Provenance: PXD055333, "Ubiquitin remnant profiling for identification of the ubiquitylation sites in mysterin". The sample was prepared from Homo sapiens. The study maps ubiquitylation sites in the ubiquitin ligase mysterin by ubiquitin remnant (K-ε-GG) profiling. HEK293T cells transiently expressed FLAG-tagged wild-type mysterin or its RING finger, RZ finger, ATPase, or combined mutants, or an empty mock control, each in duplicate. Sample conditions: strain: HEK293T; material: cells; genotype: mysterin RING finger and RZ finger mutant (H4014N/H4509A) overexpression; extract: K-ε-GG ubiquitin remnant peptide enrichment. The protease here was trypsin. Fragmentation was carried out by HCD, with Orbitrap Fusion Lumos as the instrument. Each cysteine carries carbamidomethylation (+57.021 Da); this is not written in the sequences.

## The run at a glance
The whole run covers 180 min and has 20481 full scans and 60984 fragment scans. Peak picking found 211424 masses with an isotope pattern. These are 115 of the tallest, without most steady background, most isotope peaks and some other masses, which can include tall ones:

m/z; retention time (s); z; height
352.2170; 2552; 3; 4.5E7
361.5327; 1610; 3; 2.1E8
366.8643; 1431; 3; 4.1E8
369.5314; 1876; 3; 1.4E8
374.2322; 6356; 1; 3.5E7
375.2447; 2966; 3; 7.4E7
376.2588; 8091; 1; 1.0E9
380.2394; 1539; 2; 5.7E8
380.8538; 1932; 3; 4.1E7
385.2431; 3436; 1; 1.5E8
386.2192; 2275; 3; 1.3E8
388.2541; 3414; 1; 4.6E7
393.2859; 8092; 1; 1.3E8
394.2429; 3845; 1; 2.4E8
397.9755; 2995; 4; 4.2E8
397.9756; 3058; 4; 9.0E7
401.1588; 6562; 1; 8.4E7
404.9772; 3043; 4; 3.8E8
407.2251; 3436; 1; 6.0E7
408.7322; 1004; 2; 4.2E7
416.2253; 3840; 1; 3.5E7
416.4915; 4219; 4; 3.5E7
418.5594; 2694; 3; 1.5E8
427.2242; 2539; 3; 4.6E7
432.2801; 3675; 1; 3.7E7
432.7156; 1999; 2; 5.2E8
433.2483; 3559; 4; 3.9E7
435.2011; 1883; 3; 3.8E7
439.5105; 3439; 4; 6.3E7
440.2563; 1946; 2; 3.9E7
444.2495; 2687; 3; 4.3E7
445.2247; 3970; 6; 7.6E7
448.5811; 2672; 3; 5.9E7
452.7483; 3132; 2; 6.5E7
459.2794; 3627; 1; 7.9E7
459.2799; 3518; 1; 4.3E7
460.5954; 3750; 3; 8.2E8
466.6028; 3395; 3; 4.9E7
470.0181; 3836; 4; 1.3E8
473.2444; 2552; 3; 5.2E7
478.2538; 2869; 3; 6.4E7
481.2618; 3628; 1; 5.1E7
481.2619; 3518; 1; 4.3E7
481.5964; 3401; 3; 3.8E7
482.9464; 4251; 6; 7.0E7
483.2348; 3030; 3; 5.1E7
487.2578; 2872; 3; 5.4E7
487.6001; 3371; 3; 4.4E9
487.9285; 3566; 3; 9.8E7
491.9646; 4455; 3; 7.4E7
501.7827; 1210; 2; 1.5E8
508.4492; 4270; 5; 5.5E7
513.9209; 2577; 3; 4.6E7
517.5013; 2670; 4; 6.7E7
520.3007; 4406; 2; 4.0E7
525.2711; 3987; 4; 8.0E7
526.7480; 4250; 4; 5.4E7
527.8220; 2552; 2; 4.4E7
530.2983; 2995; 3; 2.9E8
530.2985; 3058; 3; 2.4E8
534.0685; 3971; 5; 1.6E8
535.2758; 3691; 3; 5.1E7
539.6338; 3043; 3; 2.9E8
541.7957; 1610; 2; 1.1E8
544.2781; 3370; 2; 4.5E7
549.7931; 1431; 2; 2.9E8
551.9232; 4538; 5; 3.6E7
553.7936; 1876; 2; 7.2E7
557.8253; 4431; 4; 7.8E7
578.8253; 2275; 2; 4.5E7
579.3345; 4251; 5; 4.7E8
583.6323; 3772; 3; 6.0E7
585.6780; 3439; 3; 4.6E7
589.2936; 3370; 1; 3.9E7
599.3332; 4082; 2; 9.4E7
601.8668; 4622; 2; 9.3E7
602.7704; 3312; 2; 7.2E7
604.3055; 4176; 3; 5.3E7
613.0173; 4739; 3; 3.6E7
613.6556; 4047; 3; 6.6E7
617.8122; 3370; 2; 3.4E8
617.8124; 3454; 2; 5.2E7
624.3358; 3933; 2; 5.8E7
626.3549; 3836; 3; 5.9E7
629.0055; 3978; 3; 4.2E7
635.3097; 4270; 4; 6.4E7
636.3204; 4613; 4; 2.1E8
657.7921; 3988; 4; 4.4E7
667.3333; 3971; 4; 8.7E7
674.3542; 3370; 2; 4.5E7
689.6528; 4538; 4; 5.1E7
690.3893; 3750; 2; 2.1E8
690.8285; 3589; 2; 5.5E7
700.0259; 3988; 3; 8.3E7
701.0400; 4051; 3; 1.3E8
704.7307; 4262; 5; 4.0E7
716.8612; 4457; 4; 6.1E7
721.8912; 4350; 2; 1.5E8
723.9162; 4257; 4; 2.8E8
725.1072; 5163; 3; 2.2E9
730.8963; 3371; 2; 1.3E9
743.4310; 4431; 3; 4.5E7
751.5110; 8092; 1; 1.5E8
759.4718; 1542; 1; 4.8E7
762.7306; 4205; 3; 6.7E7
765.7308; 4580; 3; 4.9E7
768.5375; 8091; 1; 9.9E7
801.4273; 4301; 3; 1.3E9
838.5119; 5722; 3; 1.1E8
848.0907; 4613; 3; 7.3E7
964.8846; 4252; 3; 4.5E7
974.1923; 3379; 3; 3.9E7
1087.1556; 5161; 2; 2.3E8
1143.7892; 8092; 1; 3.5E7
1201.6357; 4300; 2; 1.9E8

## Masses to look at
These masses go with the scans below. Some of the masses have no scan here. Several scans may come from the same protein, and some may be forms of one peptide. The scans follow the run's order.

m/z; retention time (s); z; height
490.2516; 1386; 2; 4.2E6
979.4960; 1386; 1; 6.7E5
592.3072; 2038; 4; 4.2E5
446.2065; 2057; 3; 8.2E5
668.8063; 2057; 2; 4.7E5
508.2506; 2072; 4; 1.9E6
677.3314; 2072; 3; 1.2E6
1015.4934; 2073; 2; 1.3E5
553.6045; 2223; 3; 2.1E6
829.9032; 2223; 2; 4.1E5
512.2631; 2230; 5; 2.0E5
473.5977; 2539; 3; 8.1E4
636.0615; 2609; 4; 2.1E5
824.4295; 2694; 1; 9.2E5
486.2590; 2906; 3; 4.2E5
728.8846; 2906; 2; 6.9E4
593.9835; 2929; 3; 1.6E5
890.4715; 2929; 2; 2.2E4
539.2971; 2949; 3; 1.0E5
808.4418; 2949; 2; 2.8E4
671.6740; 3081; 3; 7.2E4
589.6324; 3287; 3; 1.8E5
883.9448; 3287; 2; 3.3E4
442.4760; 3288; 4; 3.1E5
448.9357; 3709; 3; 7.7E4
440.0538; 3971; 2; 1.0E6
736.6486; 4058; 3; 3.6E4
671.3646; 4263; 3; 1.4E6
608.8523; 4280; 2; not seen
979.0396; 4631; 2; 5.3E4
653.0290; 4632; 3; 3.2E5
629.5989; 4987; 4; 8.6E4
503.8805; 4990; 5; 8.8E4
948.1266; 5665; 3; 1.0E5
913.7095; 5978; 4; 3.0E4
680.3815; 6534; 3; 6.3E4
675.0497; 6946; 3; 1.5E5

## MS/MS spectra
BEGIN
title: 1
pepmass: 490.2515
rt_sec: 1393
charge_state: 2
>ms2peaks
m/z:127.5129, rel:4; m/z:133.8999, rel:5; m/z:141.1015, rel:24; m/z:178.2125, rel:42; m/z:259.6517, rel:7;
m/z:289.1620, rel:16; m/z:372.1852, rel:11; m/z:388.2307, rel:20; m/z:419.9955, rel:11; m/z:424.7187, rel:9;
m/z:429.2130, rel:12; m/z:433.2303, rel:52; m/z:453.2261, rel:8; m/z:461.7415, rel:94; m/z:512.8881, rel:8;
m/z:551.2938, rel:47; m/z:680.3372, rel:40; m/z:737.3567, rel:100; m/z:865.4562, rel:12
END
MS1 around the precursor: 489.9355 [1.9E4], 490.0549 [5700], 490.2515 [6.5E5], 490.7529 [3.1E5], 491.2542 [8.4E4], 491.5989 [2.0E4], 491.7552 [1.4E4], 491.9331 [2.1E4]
ID: K[+114.0429]GEYVNR
ID confidence: 0.99
Source protein: E3 ubiquitin-protein ligase RNF213 (RNF213, Q63HN8)
Ions assigned:
737.36 y6
551.29 y4
680.34 y5
388.23 y3
289.16 y2
429.21 b3

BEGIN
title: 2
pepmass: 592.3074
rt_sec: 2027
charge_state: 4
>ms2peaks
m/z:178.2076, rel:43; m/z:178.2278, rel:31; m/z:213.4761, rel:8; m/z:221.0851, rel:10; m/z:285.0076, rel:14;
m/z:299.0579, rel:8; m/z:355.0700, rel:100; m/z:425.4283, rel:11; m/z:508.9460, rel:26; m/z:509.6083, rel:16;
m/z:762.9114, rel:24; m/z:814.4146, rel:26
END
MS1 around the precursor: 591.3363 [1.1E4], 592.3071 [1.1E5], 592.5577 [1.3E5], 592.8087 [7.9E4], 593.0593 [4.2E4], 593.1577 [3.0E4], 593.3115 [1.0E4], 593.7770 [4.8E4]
ID: VGKNEQGEPEDLKKPEGK[+114.0429]NR
ID confidence: 0.55
Other candidates: anything else, probability 0.45
Source protein: E3 ubiquitin-protein ligase RNF213 (RNF213, Q63HN8), if the peptide is right
Ions assigned:
814.41 y6
508.95 y12+++
762.91 y12++

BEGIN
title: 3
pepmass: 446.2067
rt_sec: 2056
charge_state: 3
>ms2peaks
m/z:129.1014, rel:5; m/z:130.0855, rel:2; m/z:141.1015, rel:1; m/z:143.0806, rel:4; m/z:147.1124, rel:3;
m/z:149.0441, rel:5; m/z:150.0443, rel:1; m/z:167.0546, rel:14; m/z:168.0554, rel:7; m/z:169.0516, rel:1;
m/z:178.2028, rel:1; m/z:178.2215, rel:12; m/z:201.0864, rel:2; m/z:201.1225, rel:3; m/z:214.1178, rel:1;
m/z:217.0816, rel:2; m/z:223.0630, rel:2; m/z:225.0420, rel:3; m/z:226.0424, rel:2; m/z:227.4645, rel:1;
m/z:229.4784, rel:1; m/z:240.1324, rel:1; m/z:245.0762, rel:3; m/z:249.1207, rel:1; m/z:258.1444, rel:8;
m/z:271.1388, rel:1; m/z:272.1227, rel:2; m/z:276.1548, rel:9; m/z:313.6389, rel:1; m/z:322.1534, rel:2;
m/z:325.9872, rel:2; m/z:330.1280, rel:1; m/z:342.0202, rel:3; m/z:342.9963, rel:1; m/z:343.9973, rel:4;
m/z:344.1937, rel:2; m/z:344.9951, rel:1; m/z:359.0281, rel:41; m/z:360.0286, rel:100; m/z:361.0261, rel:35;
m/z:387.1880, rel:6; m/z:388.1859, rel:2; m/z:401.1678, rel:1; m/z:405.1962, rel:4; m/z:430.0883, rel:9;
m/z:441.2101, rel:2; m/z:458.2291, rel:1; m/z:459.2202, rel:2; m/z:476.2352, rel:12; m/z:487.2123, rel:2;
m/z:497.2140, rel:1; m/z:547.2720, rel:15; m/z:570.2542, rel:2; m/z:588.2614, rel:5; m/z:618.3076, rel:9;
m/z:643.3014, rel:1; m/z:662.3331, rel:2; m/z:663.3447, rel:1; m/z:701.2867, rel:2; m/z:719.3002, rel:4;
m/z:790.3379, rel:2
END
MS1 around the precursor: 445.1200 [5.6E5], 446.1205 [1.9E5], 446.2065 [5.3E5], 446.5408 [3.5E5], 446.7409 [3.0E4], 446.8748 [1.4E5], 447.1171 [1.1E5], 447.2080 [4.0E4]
ID: TK[+114.0429]DEMAAAEEK
ID confidence: 0.99
Source protein: E3 ubiquitin-protein ligase RNF213 (RNF213, Q63HN8)
Ions assigned:
547.27 y5
476.24 y4
618.31 y6
276.15 y2
258.14 y2-H2O
387.19 y3-H2O
588.26 b4
129.10 y1-H2O
719.30 b5
405.20 y3
147.11 y1
272.12 internal AAE
459.22 b3
441.21 b3-H2O
570.25 b4-H2O
790.34 b6
344.19 b2
701.29 b5-H2O
130.09 y1-NH3
487.21 internal K[+114.0429]DE
214.12 internal AAA
401.17 internal AAEE
330.13 internal AEE
497.21 y9++
458.23 y4-H2O

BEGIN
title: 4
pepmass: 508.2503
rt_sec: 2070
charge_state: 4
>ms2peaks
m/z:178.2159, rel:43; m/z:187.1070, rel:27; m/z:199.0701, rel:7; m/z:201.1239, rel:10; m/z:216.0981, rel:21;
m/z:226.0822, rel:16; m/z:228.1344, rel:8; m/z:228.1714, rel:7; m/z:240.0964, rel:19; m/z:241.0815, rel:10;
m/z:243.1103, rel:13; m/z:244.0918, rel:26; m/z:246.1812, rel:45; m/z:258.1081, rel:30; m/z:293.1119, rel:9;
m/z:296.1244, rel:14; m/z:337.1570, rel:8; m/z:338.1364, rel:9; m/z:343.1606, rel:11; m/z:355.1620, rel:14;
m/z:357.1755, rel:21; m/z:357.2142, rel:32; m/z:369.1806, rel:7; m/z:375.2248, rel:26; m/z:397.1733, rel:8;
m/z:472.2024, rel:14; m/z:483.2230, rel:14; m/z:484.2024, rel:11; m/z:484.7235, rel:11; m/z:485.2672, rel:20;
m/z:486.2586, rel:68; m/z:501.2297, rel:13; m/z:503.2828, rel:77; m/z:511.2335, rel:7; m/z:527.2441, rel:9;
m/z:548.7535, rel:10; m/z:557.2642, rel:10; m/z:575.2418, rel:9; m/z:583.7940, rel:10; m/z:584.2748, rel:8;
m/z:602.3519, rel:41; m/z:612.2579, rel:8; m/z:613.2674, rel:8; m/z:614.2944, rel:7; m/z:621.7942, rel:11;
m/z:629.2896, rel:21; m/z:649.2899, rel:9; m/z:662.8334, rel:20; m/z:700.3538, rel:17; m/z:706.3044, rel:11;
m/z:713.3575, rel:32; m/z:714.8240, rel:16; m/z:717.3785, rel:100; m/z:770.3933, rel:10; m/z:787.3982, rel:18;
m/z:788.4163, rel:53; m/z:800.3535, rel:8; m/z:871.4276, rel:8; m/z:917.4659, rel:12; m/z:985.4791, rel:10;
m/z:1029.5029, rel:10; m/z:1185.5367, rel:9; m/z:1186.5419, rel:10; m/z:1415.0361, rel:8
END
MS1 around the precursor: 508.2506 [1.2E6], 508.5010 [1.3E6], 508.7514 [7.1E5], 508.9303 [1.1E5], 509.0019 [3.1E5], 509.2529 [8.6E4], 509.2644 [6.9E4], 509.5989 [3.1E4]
ID: NEKEQK[+114.0429]NQEADVQEVK
ID confidence: 0.99
Source protein: E3 ubiquitin-protein ligase RNF213 (RNF213, Q63HN8)
Ions assigned:
717.38 y6
503.28 y4
486.26 y4-NH3
788.42 y7
246.18 y2
602.35 y5
357.21 y3-H2O
258.11 internal EQ
244.09 b2
375.22 y3
629.29 b5
357.18 internal VQE
216.10 a2
485.27 y4-H2O
240.10 internal EQ-H2O
700.35 y6-NH3
226.08 b2-H2O
714.82 b11++
472.20 internal DVQE
355.16 b3-NH3
483.22 b4-H2O
501.23 b4
243.11 internal NQ
917.47 y8
484.20 b4-NH3
343.16 internal DVQ
484.72 b7-NH3++
706.30 b11-NH3++
621.79 b9++
557.26 b8++
548.75 b8-NH3++
985.48 b7
871.43 b6
612.26 b5-NH3
228.13 internal VQ
228.17 y2-H2O
614.29 internal EQK[+114.0429]N

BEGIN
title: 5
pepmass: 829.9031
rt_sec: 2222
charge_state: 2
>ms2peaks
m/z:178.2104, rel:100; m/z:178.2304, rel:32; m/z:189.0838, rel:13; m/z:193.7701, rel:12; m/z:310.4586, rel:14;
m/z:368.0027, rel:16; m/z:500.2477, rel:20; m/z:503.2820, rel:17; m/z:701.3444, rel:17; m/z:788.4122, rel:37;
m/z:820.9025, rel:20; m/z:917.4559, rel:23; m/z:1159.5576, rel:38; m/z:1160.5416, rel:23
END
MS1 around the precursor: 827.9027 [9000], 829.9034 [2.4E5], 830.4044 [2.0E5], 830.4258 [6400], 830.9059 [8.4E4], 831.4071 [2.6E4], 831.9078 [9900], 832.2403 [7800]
Against scan 4, the neutral mass is about 371.18 Da lighter. Shared peaks include that scan's y4, y7 and y8. Moved by the same mass: scan 4's b6 to 500.25 (b3 here).
ID: EQK[+114.0429]NQEADVQEVK
ID confidence: 0.90
Source protein: E3 ubiquitin-protein ligase RNF213 (RNF213, Q63HN8)
Ions assigned:
1159.56 y10
788.41 y7
917.46 y8
500.25 b3
820.90 precursor-H2O++
503.28 y4
701.34 y11++

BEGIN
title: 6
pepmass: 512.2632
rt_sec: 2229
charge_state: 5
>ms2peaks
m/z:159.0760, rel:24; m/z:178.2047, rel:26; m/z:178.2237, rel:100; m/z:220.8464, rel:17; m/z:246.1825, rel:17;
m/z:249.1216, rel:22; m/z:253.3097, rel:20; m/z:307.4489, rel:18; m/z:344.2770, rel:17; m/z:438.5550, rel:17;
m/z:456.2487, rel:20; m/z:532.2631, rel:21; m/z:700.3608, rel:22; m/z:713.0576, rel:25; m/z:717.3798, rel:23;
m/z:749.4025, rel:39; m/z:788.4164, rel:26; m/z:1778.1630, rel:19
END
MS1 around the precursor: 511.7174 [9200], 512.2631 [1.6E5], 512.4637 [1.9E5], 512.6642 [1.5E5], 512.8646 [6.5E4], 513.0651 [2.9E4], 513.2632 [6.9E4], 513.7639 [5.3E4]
ID: SAAAVK[+114.0429]NEKEQKNQEADVQEVK
ID confidence: 0.20
Other candidates: SAAAVKNEK[+114.0429]EQKNQEADVQEVK, probability 0.20; SAAAVKNEKEQK[+114.0429]NQEADVQEVK, probability 0.20; anything else, probability 0.40
Same sequence; the site is what is uncertain.
Source protein: E3 ubiquitin-protein ligase RNF213 (RNF213, Q63HN8), if the peptide is right
Ions assigned (top candidate):
788.42 y7
159.08 b2
717.38 y6
700.36 y6-NH3
456.25 internal VQEV
246.18 y2

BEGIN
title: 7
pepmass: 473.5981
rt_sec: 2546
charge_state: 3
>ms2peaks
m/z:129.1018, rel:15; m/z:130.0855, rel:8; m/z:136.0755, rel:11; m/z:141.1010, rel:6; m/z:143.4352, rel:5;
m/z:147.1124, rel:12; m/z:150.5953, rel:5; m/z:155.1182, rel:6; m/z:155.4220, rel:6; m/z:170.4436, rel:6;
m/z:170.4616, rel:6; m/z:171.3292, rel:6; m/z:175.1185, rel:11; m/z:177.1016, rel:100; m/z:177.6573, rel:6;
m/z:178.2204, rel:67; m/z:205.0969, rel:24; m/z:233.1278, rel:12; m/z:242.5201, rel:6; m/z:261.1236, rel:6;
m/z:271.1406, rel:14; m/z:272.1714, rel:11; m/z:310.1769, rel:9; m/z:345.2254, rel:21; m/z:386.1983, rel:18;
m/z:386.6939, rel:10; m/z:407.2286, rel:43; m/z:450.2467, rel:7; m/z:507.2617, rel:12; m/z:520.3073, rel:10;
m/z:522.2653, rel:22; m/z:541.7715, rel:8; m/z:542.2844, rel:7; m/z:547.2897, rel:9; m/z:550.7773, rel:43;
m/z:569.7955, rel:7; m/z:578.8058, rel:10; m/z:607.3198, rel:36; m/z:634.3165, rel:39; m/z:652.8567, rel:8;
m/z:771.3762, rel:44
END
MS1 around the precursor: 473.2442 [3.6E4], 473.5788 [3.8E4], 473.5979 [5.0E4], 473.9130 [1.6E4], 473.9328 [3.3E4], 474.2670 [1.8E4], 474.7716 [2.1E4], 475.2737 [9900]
ID: KHLDK[+114.0429]YIPYK
ID confidence: 0.80
Other candidates: K[+114.0429]HLDKYIPYK, probability 0.10
Same sequence; the site is what is uncertain.
Source protein: E3 ubiquitin-protein ligase RNF213 (RNF213, Q63HN8)
Ions assigned (top candidate):
407.23 y3
129.10 y1-H2O
147.11 y1
136.08 Y immonium
520.31 y4
310.18 y2
130.09 y1-NH3
450.25 b6++

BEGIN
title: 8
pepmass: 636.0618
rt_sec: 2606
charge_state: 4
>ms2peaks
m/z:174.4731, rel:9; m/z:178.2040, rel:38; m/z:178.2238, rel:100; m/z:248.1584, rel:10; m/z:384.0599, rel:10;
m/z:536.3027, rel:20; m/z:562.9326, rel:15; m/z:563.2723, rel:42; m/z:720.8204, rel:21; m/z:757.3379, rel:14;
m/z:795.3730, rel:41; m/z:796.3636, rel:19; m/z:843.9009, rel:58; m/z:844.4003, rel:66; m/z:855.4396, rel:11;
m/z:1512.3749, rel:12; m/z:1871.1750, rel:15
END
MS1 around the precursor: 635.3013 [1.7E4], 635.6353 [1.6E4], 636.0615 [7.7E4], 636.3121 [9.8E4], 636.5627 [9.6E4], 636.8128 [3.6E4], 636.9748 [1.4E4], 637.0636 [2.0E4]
ID: MKQPPATTPPFK[+114.0429]THCQEAETK
ID confidence: 0.55
Other candidates: anything else, probability 0.45
Source protein: E3 ubiquitin-protein ligase RNF213 (RNF213, Q63HN8), if the peptide is right
Ions assigned:
844.40 y13++ M+1
843.90 y13++
795.37 y12++
562.93 y13+++
855.44 b8
248.16 y2

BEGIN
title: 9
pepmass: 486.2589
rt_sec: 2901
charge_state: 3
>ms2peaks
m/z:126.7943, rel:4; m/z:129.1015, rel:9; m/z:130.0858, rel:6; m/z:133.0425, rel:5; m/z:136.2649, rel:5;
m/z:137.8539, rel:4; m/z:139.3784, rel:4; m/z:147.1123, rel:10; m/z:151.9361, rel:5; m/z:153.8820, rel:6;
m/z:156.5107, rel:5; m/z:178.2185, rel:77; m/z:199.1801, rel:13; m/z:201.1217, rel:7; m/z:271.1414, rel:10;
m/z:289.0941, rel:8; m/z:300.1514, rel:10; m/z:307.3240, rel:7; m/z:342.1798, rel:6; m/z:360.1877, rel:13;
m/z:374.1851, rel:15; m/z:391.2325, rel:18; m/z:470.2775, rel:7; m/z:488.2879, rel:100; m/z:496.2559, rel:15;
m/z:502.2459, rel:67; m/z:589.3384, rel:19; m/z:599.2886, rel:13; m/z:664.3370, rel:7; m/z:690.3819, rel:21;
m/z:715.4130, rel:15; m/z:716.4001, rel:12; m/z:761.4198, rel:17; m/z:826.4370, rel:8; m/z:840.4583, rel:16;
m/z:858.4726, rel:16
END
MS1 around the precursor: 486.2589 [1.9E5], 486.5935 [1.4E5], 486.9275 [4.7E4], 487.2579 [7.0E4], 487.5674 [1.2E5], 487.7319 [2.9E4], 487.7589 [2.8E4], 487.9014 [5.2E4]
ID: MK[+114.0429]QPPATTPPFK
ID confidence: 0.99
Source protein: E3 ubiquitin-protein ligase RNF213 (RNF213, Q63HN8)
Ions assigned:
488.29 y4
502.25 b3
690.38 y6
589.34 y5
391.23 y3
761.42 y7
840.46 y8-H2O
858.47 y8
374.19 b2
599.29 b4
300.15 b4++
147.11 y1
129.10 y1-H2O
470.28 y4-H2O
130.09 y1-NH3
342.18 internal PPF

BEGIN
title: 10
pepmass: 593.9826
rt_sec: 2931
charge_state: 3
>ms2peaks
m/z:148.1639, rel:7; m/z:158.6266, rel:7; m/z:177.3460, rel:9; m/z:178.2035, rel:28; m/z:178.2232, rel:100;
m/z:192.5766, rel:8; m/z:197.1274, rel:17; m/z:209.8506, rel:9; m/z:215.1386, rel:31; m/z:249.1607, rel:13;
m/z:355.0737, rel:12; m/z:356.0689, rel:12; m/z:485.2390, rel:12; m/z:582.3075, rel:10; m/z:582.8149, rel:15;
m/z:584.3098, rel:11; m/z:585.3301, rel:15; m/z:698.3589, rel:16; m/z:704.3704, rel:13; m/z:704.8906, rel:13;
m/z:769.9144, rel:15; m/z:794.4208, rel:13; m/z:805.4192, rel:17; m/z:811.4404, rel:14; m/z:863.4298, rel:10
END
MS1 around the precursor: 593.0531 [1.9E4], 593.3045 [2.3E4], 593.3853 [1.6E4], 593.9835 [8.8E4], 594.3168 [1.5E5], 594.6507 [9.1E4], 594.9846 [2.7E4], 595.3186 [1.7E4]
ID: ELENLQK[+114.0429]LNVSHNK
ID confidence: 0.90
Source protein: Leucine-rich repeat-containing protein 40 (LRRC40, Q9H9A6)
Ions assigned:
215.14 a2
698.36 y6
582.81 y9-NH3++
811.44 y7
704.89 y11++
794.42 y7-NH3
485.24 y4
584.31 y5
582.31 y9-H2O++

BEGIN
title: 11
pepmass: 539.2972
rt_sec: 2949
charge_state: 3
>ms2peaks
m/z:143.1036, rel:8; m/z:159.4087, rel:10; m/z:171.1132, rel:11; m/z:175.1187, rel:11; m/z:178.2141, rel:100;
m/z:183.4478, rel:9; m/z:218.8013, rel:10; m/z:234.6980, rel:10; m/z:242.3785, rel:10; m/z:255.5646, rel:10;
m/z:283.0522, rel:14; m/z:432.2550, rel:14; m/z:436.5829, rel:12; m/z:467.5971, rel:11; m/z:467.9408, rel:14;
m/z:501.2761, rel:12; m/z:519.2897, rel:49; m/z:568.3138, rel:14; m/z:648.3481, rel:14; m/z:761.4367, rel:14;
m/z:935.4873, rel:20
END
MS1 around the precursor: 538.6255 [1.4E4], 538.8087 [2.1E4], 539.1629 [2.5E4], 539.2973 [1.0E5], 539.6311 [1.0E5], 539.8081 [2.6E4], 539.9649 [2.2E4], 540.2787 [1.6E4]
ID: TPQAVALSSK[+114.0429]SGLSR
ID confidence: 0.90
Source protein: Cytochrome c1, heme protein, mitochondrial (CYC1, P08574)
Ions assigned:
519.29 y5
935.49 y8
432.26 y4
568.31 b6
761.44 y6
501.28 y5-H2O
171.11 a2
175.12 y1

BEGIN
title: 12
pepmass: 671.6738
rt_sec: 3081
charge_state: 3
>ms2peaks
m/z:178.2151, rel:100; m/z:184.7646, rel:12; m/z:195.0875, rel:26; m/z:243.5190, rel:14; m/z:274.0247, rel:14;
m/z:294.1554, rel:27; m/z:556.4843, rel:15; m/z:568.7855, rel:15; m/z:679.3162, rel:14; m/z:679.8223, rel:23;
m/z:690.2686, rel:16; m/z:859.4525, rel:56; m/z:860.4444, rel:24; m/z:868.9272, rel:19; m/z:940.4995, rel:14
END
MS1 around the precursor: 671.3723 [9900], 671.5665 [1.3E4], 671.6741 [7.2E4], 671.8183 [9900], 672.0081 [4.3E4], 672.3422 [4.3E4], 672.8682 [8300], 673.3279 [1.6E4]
ID: GHVTGIDMTK[+114.0429]GQVEVAEK
ID confidence: 0.60
Other candidates: anything else, probability 0.40
Source protein: Arsenite methyltransferase (AS3MT, Q9HBK9), if the peptide is right
Ions assigned:
859.45 y8
294.16 b3
195.09 b2
860.44 y15++
568.79 b10-H2O++

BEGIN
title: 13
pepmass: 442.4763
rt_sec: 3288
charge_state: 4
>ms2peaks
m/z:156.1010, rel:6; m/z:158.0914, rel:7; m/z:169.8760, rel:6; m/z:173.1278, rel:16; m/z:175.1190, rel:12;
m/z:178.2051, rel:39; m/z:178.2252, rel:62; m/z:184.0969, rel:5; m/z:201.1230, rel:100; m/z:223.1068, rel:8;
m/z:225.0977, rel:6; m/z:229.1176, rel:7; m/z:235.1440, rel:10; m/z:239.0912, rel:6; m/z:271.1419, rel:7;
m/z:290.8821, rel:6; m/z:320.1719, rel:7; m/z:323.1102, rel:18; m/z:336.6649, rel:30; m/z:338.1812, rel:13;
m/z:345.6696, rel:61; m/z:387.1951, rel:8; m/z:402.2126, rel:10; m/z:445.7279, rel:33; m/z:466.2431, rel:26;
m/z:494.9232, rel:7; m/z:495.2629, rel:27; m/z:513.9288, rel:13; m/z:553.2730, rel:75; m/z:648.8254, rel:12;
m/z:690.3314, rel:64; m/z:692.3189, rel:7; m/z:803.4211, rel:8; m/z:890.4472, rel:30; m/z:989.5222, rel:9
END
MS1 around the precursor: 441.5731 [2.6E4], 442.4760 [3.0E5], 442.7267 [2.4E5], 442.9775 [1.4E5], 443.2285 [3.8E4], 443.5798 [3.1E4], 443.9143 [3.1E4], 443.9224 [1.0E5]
ID: DIK[+114.0429]GSYVSIHSSGFR
ID confidence: 0.99
Source protein: ATP-dependent RNA helicase DDX39A (DDX39A, O00148)
Ions assigned:
201.12 a2
553.27 y5
690.33 y6
345.67 y6++
445.73 y8++
890.45 y8
336.66 y6-H2O++
495.26 y9++
466.24 y4
338.18 internal SIH
648.83 y12++
175.12 y1
402.21 y7++
989.52 y9
803.42 y7
229.12 b2
158.09 y1-NH3
320.17 internal SIH-H2O
225.10 internal HS

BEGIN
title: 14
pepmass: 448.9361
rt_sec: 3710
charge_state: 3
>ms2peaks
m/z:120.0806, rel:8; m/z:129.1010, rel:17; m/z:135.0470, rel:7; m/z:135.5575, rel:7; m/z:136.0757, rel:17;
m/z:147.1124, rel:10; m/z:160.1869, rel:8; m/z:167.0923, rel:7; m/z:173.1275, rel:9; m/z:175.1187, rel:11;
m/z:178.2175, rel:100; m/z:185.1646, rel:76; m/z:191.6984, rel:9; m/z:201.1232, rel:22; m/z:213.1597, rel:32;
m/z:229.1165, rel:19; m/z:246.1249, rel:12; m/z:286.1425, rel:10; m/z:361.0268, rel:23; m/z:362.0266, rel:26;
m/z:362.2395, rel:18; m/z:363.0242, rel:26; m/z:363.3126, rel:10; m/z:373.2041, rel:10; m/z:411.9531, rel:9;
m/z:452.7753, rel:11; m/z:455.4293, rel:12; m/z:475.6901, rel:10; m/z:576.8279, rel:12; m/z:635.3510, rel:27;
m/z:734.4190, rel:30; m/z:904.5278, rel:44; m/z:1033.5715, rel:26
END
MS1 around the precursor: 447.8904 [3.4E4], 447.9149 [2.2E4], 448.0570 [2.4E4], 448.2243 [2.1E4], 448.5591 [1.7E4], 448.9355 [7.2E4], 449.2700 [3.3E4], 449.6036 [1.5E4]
ID: VLVEGIVCISKK
ID confidence: 0.99
Source protein: E3 ubiquitin-protein ligase RNF213 (RNF213, Q63HN8)
Ions assigned:
185.16 a2
904.53 y8
213.16 b2
734.42 y6
635.35 y5
1033.57 y9
201.12 internal IS
229.12 internal VE
362.24 y3
129.10 y1-H2O
147.11 y1
173.13 internal IS-CO

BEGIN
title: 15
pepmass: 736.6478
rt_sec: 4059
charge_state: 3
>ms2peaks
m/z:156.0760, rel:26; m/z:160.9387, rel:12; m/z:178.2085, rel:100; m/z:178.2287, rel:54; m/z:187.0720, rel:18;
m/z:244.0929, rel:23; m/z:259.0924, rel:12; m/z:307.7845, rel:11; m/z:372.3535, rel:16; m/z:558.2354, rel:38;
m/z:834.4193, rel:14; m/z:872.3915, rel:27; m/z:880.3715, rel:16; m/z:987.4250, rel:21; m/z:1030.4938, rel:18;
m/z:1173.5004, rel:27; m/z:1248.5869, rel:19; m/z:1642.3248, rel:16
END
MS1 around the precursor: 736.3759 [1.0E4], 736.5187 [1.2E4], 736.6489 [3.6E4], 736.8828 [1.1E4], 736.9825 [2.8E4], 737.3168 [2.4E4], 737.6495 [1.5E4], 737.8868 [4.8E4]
ID: GGEEFGESK[+114.0429]WDSNICELH
ID confidence: 0.90
Source protein: E3 ubiquitin-protein ligase RNF213 (RNF213, Q63HN8)
Ions assigned:
558.24 y4
1173.50 y9
872.39 y7
156.08 y1
244.09 b3
987.43 y8

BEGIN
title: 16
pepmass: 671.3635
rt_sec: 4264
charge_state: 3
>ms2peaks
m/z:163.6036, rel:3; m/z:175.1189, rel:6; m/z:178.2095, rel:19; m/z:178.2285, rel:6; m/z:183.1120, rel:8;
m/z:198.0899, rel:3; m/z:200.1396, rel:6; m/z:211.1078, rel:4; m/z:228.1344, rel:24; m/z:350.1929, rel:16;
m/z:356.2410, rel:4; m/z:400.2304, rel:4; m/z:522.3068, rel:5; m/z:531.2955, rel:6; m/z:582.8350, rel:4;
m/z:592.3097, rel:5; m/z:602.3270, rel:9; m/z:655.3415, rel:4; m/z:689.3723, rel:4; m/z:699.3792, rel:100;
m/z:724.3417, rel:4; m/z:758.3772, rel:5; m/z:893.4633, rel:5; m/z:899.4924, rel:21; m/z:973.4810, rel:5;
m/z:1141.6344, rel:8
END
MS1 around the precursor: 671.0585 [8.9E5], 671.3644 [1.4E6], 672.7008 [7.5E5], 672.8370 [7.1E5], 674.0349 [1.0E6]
ID: LNLSSNELK[+114.0429]SLPAEINR
ID confidence: 0.99
Source protein: Leucine-rich repeat-containing protein 40 (LRRC40, Q9H9A6)
Ions assigned:
699.38 y6
228.13 b2
899.49 y8
350.19 y6++
602.33 y5
1141.63 y9
200.14 a2
175.12 y1
211.11 b2-NH3

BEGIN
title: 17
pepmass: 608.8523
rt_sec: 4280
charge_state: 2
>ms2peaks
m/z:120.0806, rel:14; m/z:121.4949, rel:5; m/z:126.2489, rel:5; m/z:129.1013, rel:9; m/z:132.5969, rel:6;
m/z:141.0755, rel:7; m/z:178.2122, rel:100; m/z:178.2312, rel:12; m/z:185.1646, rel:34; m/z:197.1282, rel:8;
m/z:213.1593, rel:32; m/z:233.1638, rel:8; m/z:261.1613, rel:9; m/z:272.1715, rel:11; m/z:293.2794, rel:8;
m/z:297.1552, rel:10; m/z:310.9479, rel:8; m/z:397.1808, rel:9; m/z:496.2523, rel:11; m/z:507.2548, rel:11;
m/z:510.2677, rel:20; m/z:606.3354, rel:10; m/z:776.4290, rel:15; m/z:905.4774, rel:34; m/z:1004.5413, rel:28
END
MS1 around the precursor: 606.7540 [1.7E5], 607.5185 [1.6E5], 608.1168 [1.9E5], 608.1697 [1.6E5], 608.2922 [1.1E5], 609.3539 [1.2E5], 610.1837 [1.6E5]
Relative to scan 14, this peptide measures about 128.10 Da lighter. Recurring here: that scan's b2. Shifted by that mass: that scan's y5 to 507.25 (y4 here), y6 to 606.34 (y5 here), y8 to 776.43 (y7 here), y9 to 905.48 (y8 here).
ID: VLVEGIVCISK
ID confidence: 0.99
Source protein: E3 ubiquitin-protein ligase RNF213 (RNF213, Q63HN8)
Ions assigned:
185.16 a2
905.48 y8
213.16 b2
1004.54 y9
776.43 y7
507.25 y4
606.34 y5
129.10 y1-H2O

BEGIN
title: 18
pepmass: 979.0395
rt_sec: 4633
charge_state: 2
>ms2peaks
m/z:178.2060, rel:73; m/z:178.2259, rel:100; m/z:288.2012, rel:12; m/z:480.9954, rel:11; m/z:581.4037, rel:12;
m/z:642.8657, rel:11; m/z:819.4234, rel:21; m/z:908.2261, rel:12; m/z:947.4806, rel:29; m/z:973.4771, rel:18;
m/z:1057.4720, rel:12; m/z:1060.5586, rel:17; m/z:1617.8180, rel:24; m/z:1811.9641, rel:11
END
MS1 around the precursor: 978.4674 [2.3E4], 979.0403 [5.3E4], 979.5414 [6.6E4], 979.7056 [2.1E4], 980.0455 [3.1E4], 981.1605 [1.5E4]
ID: LIISNNK[+114.0429]LQSLTDDLR
ID confidence: 0.90
Source protein: Leucine-rich repeat-containing protein 40 (LRRC40, Q9H9A6)
Ions assigned:
947.48 y8
1617.82 y13
819.42 y7
1060.56 y9
288.20 y2

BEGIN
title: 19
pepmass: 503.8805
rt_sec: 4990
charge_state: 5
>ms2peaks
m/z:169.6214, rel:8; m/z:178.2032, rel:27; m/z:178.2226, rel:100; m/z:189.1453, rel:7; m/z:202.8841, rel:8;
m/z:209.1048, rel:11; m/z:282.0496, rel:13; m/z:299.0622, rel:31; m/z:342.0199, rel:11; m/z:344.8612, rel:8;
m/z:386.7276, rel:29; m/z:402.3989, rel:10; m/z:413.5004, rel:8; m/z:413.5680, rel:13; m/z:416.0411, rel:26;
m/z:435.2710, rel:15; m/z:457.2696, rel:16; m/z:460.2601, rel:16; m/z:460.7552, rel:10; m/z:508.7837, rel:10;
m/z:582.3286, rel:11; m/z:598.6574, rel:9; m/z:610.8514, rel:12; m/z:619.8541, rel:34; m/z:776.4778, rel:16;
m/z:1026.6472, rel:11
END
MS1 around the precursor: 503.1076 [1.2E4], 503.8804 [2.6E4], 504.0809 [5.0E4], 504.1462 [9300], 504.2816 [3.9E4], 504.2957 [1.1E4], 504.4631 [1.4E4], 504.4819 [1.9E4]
ID: HAIISLHFPFNPDLHK[+114.0429]VFIR
ID confidence: 0.90
Source protein: E3 ubiquitin-protein ligase RNF213 (RNF213, Q63HN8)
Ions assigned:
619.85 y9++
386.73 b7++
776.48 y5
460.26 b8++
457.27 y6++
435.27 b4
413.57 y9+++
610.85 y9-H2O++
209.10 b2
582.33 b10++
508.78 b9++

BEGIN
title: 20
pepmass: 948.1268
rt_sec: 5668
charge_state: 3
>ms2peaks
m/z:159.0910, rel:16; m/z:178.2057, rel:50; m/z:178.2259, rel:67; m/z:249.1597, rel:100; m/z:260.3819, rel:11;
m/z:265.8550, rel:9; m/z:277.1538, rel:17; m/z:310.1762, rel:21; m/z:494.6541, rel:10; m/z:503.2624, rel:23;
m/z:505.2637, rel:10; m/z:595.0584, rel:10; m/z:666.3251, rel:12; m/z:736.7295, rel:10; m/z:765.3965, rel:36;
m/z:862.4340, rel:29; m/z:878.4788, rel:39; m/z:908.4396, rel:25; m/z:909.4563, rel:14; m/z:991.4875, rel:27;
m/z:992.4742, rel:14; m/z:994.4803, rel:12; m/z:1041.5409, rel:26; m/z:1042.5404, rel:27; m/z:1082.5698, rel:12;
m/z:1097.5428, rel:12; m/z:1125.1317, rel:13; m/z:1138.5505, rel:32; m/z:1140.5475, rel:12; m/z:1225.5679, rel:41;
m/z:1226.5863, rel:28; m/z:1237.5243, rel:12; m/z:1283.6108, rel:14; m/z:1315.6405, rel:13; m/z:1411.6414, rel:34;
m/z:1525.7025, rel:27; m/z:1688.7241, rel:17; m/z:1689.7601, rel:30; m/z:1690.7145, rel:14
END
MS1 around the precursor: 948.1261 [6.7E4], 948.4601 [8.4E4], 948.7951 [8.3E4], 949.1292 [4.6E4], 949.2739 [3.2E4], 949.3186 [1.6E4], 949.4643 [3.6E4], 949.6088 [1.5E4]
ID: YIPYK[+114.0429]YVIYNGESFEYEFIYK
ID confidence: 0.99
Source protein: E3 ubiquitin-protein ligase RNF213 (RNF213, Q63HN8)
Ions assigned:
249.16 a2
1225.57 y9
878.48 internal PYK[+114.0429]YVI
765.40 internal PYK[+114.0429]YV
1411.64 y11
1138.55 y8
862.43 y6
1226.59 y18-NH3++
991.49 y7
1525.70 y12
1042.54 b7 M+1
1041.54 b7
503.26 internal PYK[+114.0429]
310.18 y2
277.15 b2
1688.72 y13
1283.61 y19++
666.33 internal PYK[+114.0429]Y

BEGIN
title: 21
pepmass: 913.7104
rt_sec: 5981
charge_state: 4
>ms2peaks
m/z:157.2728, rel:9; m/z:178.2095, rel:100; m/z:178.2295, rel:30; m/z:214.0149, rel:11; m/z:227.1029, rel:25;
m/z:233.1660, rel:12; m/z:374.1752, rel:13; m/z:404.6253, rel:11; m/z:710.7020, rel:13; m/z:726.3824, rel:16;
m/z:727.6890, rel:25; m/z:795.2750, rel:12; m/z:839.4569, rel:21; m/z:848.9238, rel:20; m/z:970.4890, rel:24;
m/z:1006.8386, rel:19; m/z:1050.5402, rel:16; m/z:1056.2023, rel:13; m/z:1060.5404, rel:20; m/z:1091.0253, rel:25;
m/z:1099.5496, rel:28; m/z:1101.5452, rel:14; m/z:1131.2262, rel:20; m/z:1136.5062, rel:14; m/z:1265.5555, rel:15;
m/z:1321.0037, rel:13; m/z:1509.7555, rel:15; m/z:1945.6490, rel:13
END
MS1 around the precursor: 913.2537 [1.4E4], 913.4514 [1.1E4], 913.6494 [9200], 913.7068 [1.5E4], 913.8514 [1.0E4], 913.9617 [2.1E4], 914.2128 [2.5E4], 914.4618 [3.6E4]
ID: FLPEFPSCSLLK[+114.0429]ELHVGENQIEMLEAEHLK
ID confidence: 0.60
Other candidates: anything else, probability 0.40
Source protein: Leucine-rich repeat-containing protein 40 (LRRC40, Q9H9A6), if the peptide is right
Ions assigned:
1099.55 y9
1091.03 b18-NH3++
970.49 y8
839.46 y7
1131.23 y28+++
1006.84 y25+++
726.38 y6
1509.76 y25++
374.18 internal IEM
233.17 a2

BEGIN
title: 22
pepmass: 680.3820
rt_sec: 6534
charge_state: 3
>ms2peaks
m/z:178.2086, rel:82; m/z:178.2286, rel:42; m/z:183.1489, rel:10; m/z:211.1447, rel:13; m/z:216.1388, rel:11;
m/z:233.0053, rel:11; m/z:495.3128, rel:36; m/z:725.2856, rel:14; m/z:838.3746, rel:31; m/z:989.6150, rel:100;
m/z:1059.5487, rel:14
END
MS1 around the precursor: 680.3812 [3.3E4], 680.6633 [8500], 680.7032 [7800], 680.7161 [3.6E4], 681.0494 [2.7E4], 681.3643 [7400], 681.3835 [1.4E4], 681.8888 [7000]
ID: MLM[+15.9949]MMALLVPLVYTIKR
ID confidence: 0.20
Other candidates: MLMM[+15.9949]MALLVPLVYTIKR, probability 0.15; M[+15.9949]LMMMALLVPLVYTIKR, probability 0.15; MLMMM[+15.9949]ALLVPLVYTIKR, probability 0.10; anything else, probability 0.40
Same sequence; the site is what is uncertain.
Source protein: Cytochrome c1, heme protein, mitochondrial (CYC1, P08574), if the peptide is right
Ions assigned (top candidate):
989.62 y8
495.31 y8++
838.37 b7
725.29 b6
211.14 internal PL
183.15 internal PL-CO

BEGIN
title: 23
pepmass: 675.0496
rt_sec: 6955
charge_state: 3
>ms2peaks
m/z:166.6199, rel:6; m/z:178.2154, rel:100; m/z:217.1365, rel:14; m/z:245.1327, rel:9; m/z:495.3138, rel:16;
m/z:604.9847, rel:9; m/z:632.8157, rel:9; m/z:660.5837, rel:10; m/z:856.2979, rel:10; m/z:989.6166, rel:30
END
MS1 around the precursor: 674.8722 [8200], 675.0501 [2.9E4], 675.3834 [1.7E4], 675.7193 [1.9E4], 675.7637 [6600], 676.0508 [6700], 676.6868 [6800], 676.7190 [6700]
ID: MLMMMALLVPLVYTIKR
ID confidence: 0.60
Other candidates: anything else, probability 0.40
Source protein: Cytochrome c1, heme protein, mitochondrial (CYC1, P08574), if the peptide is right
Ions assigned:
989.62 y8
495.31 y8++
217.14 a2
245.13 b2

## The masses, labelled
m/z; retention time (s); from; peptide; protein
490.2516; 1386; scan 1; K[+114.0429]GEYVNR; RNF213
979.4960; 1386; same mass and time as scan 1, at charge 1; K[+114.0429]GEYVNR; RNF213
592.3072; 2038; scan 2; VGKNEQGEPEDLKKPEGK[+114.0429]NR (uncertain); RNF213, if the peptide is right
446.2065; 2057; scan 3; TK[+114.0429]DEMAAAEEK; RNF213
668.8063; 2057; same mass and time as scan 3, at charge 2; TK[+114.0429]DEMAAAEEK; RNF213
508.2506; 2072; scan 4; NEKEQK[+114.0429]NQEADVQEVK; RNF213
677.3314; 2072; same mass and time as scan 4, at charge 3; NEKEQK[+114.0429]NQEADVQEVK; RNF213
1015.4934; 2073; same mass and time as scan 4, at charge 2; NEKEQK[+114.0429]NQEADVQEVK; RNF213
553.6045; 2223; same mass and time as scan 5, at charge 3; EQK[+114.0429]NQEADVQEVK; RNF213
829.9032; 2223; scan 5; EQK[+114.0429]NQEADVQEVK; RNF213
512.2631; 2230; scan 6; SAAAVK[+114.0429]NEKEQKNQEADVQEVK (only a guess); RNF213, if the peptide is right
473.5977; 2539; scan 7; KHLDK[+114.0429]YIPYK (site uncertain); RNF213
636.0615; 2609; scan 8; MKQPPATTPPFK[+114.0429]THCQEAETK (uncertain); RNF213, if the peptide is right
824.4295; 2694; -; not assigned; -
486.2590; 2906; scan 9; MK[+114.0429]QPPATTPPFK; RNF213
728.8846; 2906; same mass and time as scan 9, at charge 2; MK[+114.0429]QPPATTPPFK; RNF213
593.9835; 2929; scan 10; ELENLQK[+114.0429]LNVSHNK; LRRC40
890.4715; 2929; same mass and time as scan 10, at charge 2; ELENLQK[+114.0429]LNVSHNK; LRRC40
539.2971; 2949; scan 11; TPQAVALSSK[+114.0429]SGLSR; CYC1
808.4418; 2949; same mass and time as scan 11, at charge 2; TPQAVALSSK[+114.0429]SGLSR; CYC1
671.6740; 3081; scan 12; GHVTGIDMTK[+114.0429]GQVEVAEK (uncertain); AS3MT, if the peptide is right
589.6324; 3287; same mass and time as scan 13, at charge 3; DIK[+114.0429]GSYVSIHSSGFR; DDX39A
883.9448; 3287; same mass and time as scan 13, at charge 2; DIK[+114.0429]GSYVSIHSSGFR; DDX39A
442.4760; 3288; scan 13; DIK[+114.0429]GSYVSIHSSGFR; DDX39A
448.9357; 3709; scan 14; VLVEGIVCISKK; RNF213
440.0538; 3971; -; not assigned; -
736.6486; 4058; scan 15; GGEEFGESK[+114.0429]WDSNICELH; RNF213
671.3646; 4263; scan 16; LNLSSNELK[+114.0429]SLPAEINR; LRRC40
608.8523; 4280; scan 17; VLVEGIVCISK; RNF213
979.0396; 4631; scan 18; LIISNNK[+114.0429]LQSLTDDLR; LRRC40
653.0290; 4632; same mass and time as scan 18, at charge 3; LIISNNK[+114.0429]LQSLTDDLR; LRRC40
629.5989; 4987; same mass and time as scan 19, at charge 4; HAIISLHFPFNPDLHK[+114.0429]VFIR; RNF213
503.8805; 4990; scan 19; HAIISLHFPFNPDLHK[+114.0429]VFIR; RNF213
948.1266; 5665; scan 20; YIPYK[+114.0429]YVIYNGESFEYEFIYK; RNF213
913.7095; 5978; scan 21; FLPEFPSCSLLK[+114.0429]ELHVGENQIEMLEAEHLK (uncertain); LRRC40, if the peptide is right
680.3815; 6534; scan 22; MLM[+15.9949]MMALLVPLVYTIKR (only a guess); CYC1, if the peptide is right
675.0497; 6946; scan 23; MLMMMALLVPLVYTIKR (uncertain); CYC1, if the peptide is right

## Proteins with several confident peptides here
- Scans 1, 3, 4, 5, 7, 9, 14, 15, 17, 19 and 20: 11 peptides of E3 ubiquitin-protein ligase RNF213 (RNF213, Q63HN8). These scans cover residues 296-307, 317-327, 354-369, 384-421, 431-467 and 472-478 of its 5207 residues. Scans 2, 6 and 8 may belong here too.
- Scans 10, 16 and 18: 3 peptides of Leucine-rich repeat-containing protein 40 (LRRC40, Q9H9A6). These scans cover residues 87-102, 126-139 and 202-218 of its 602 residues. Scan 21 may belong here too.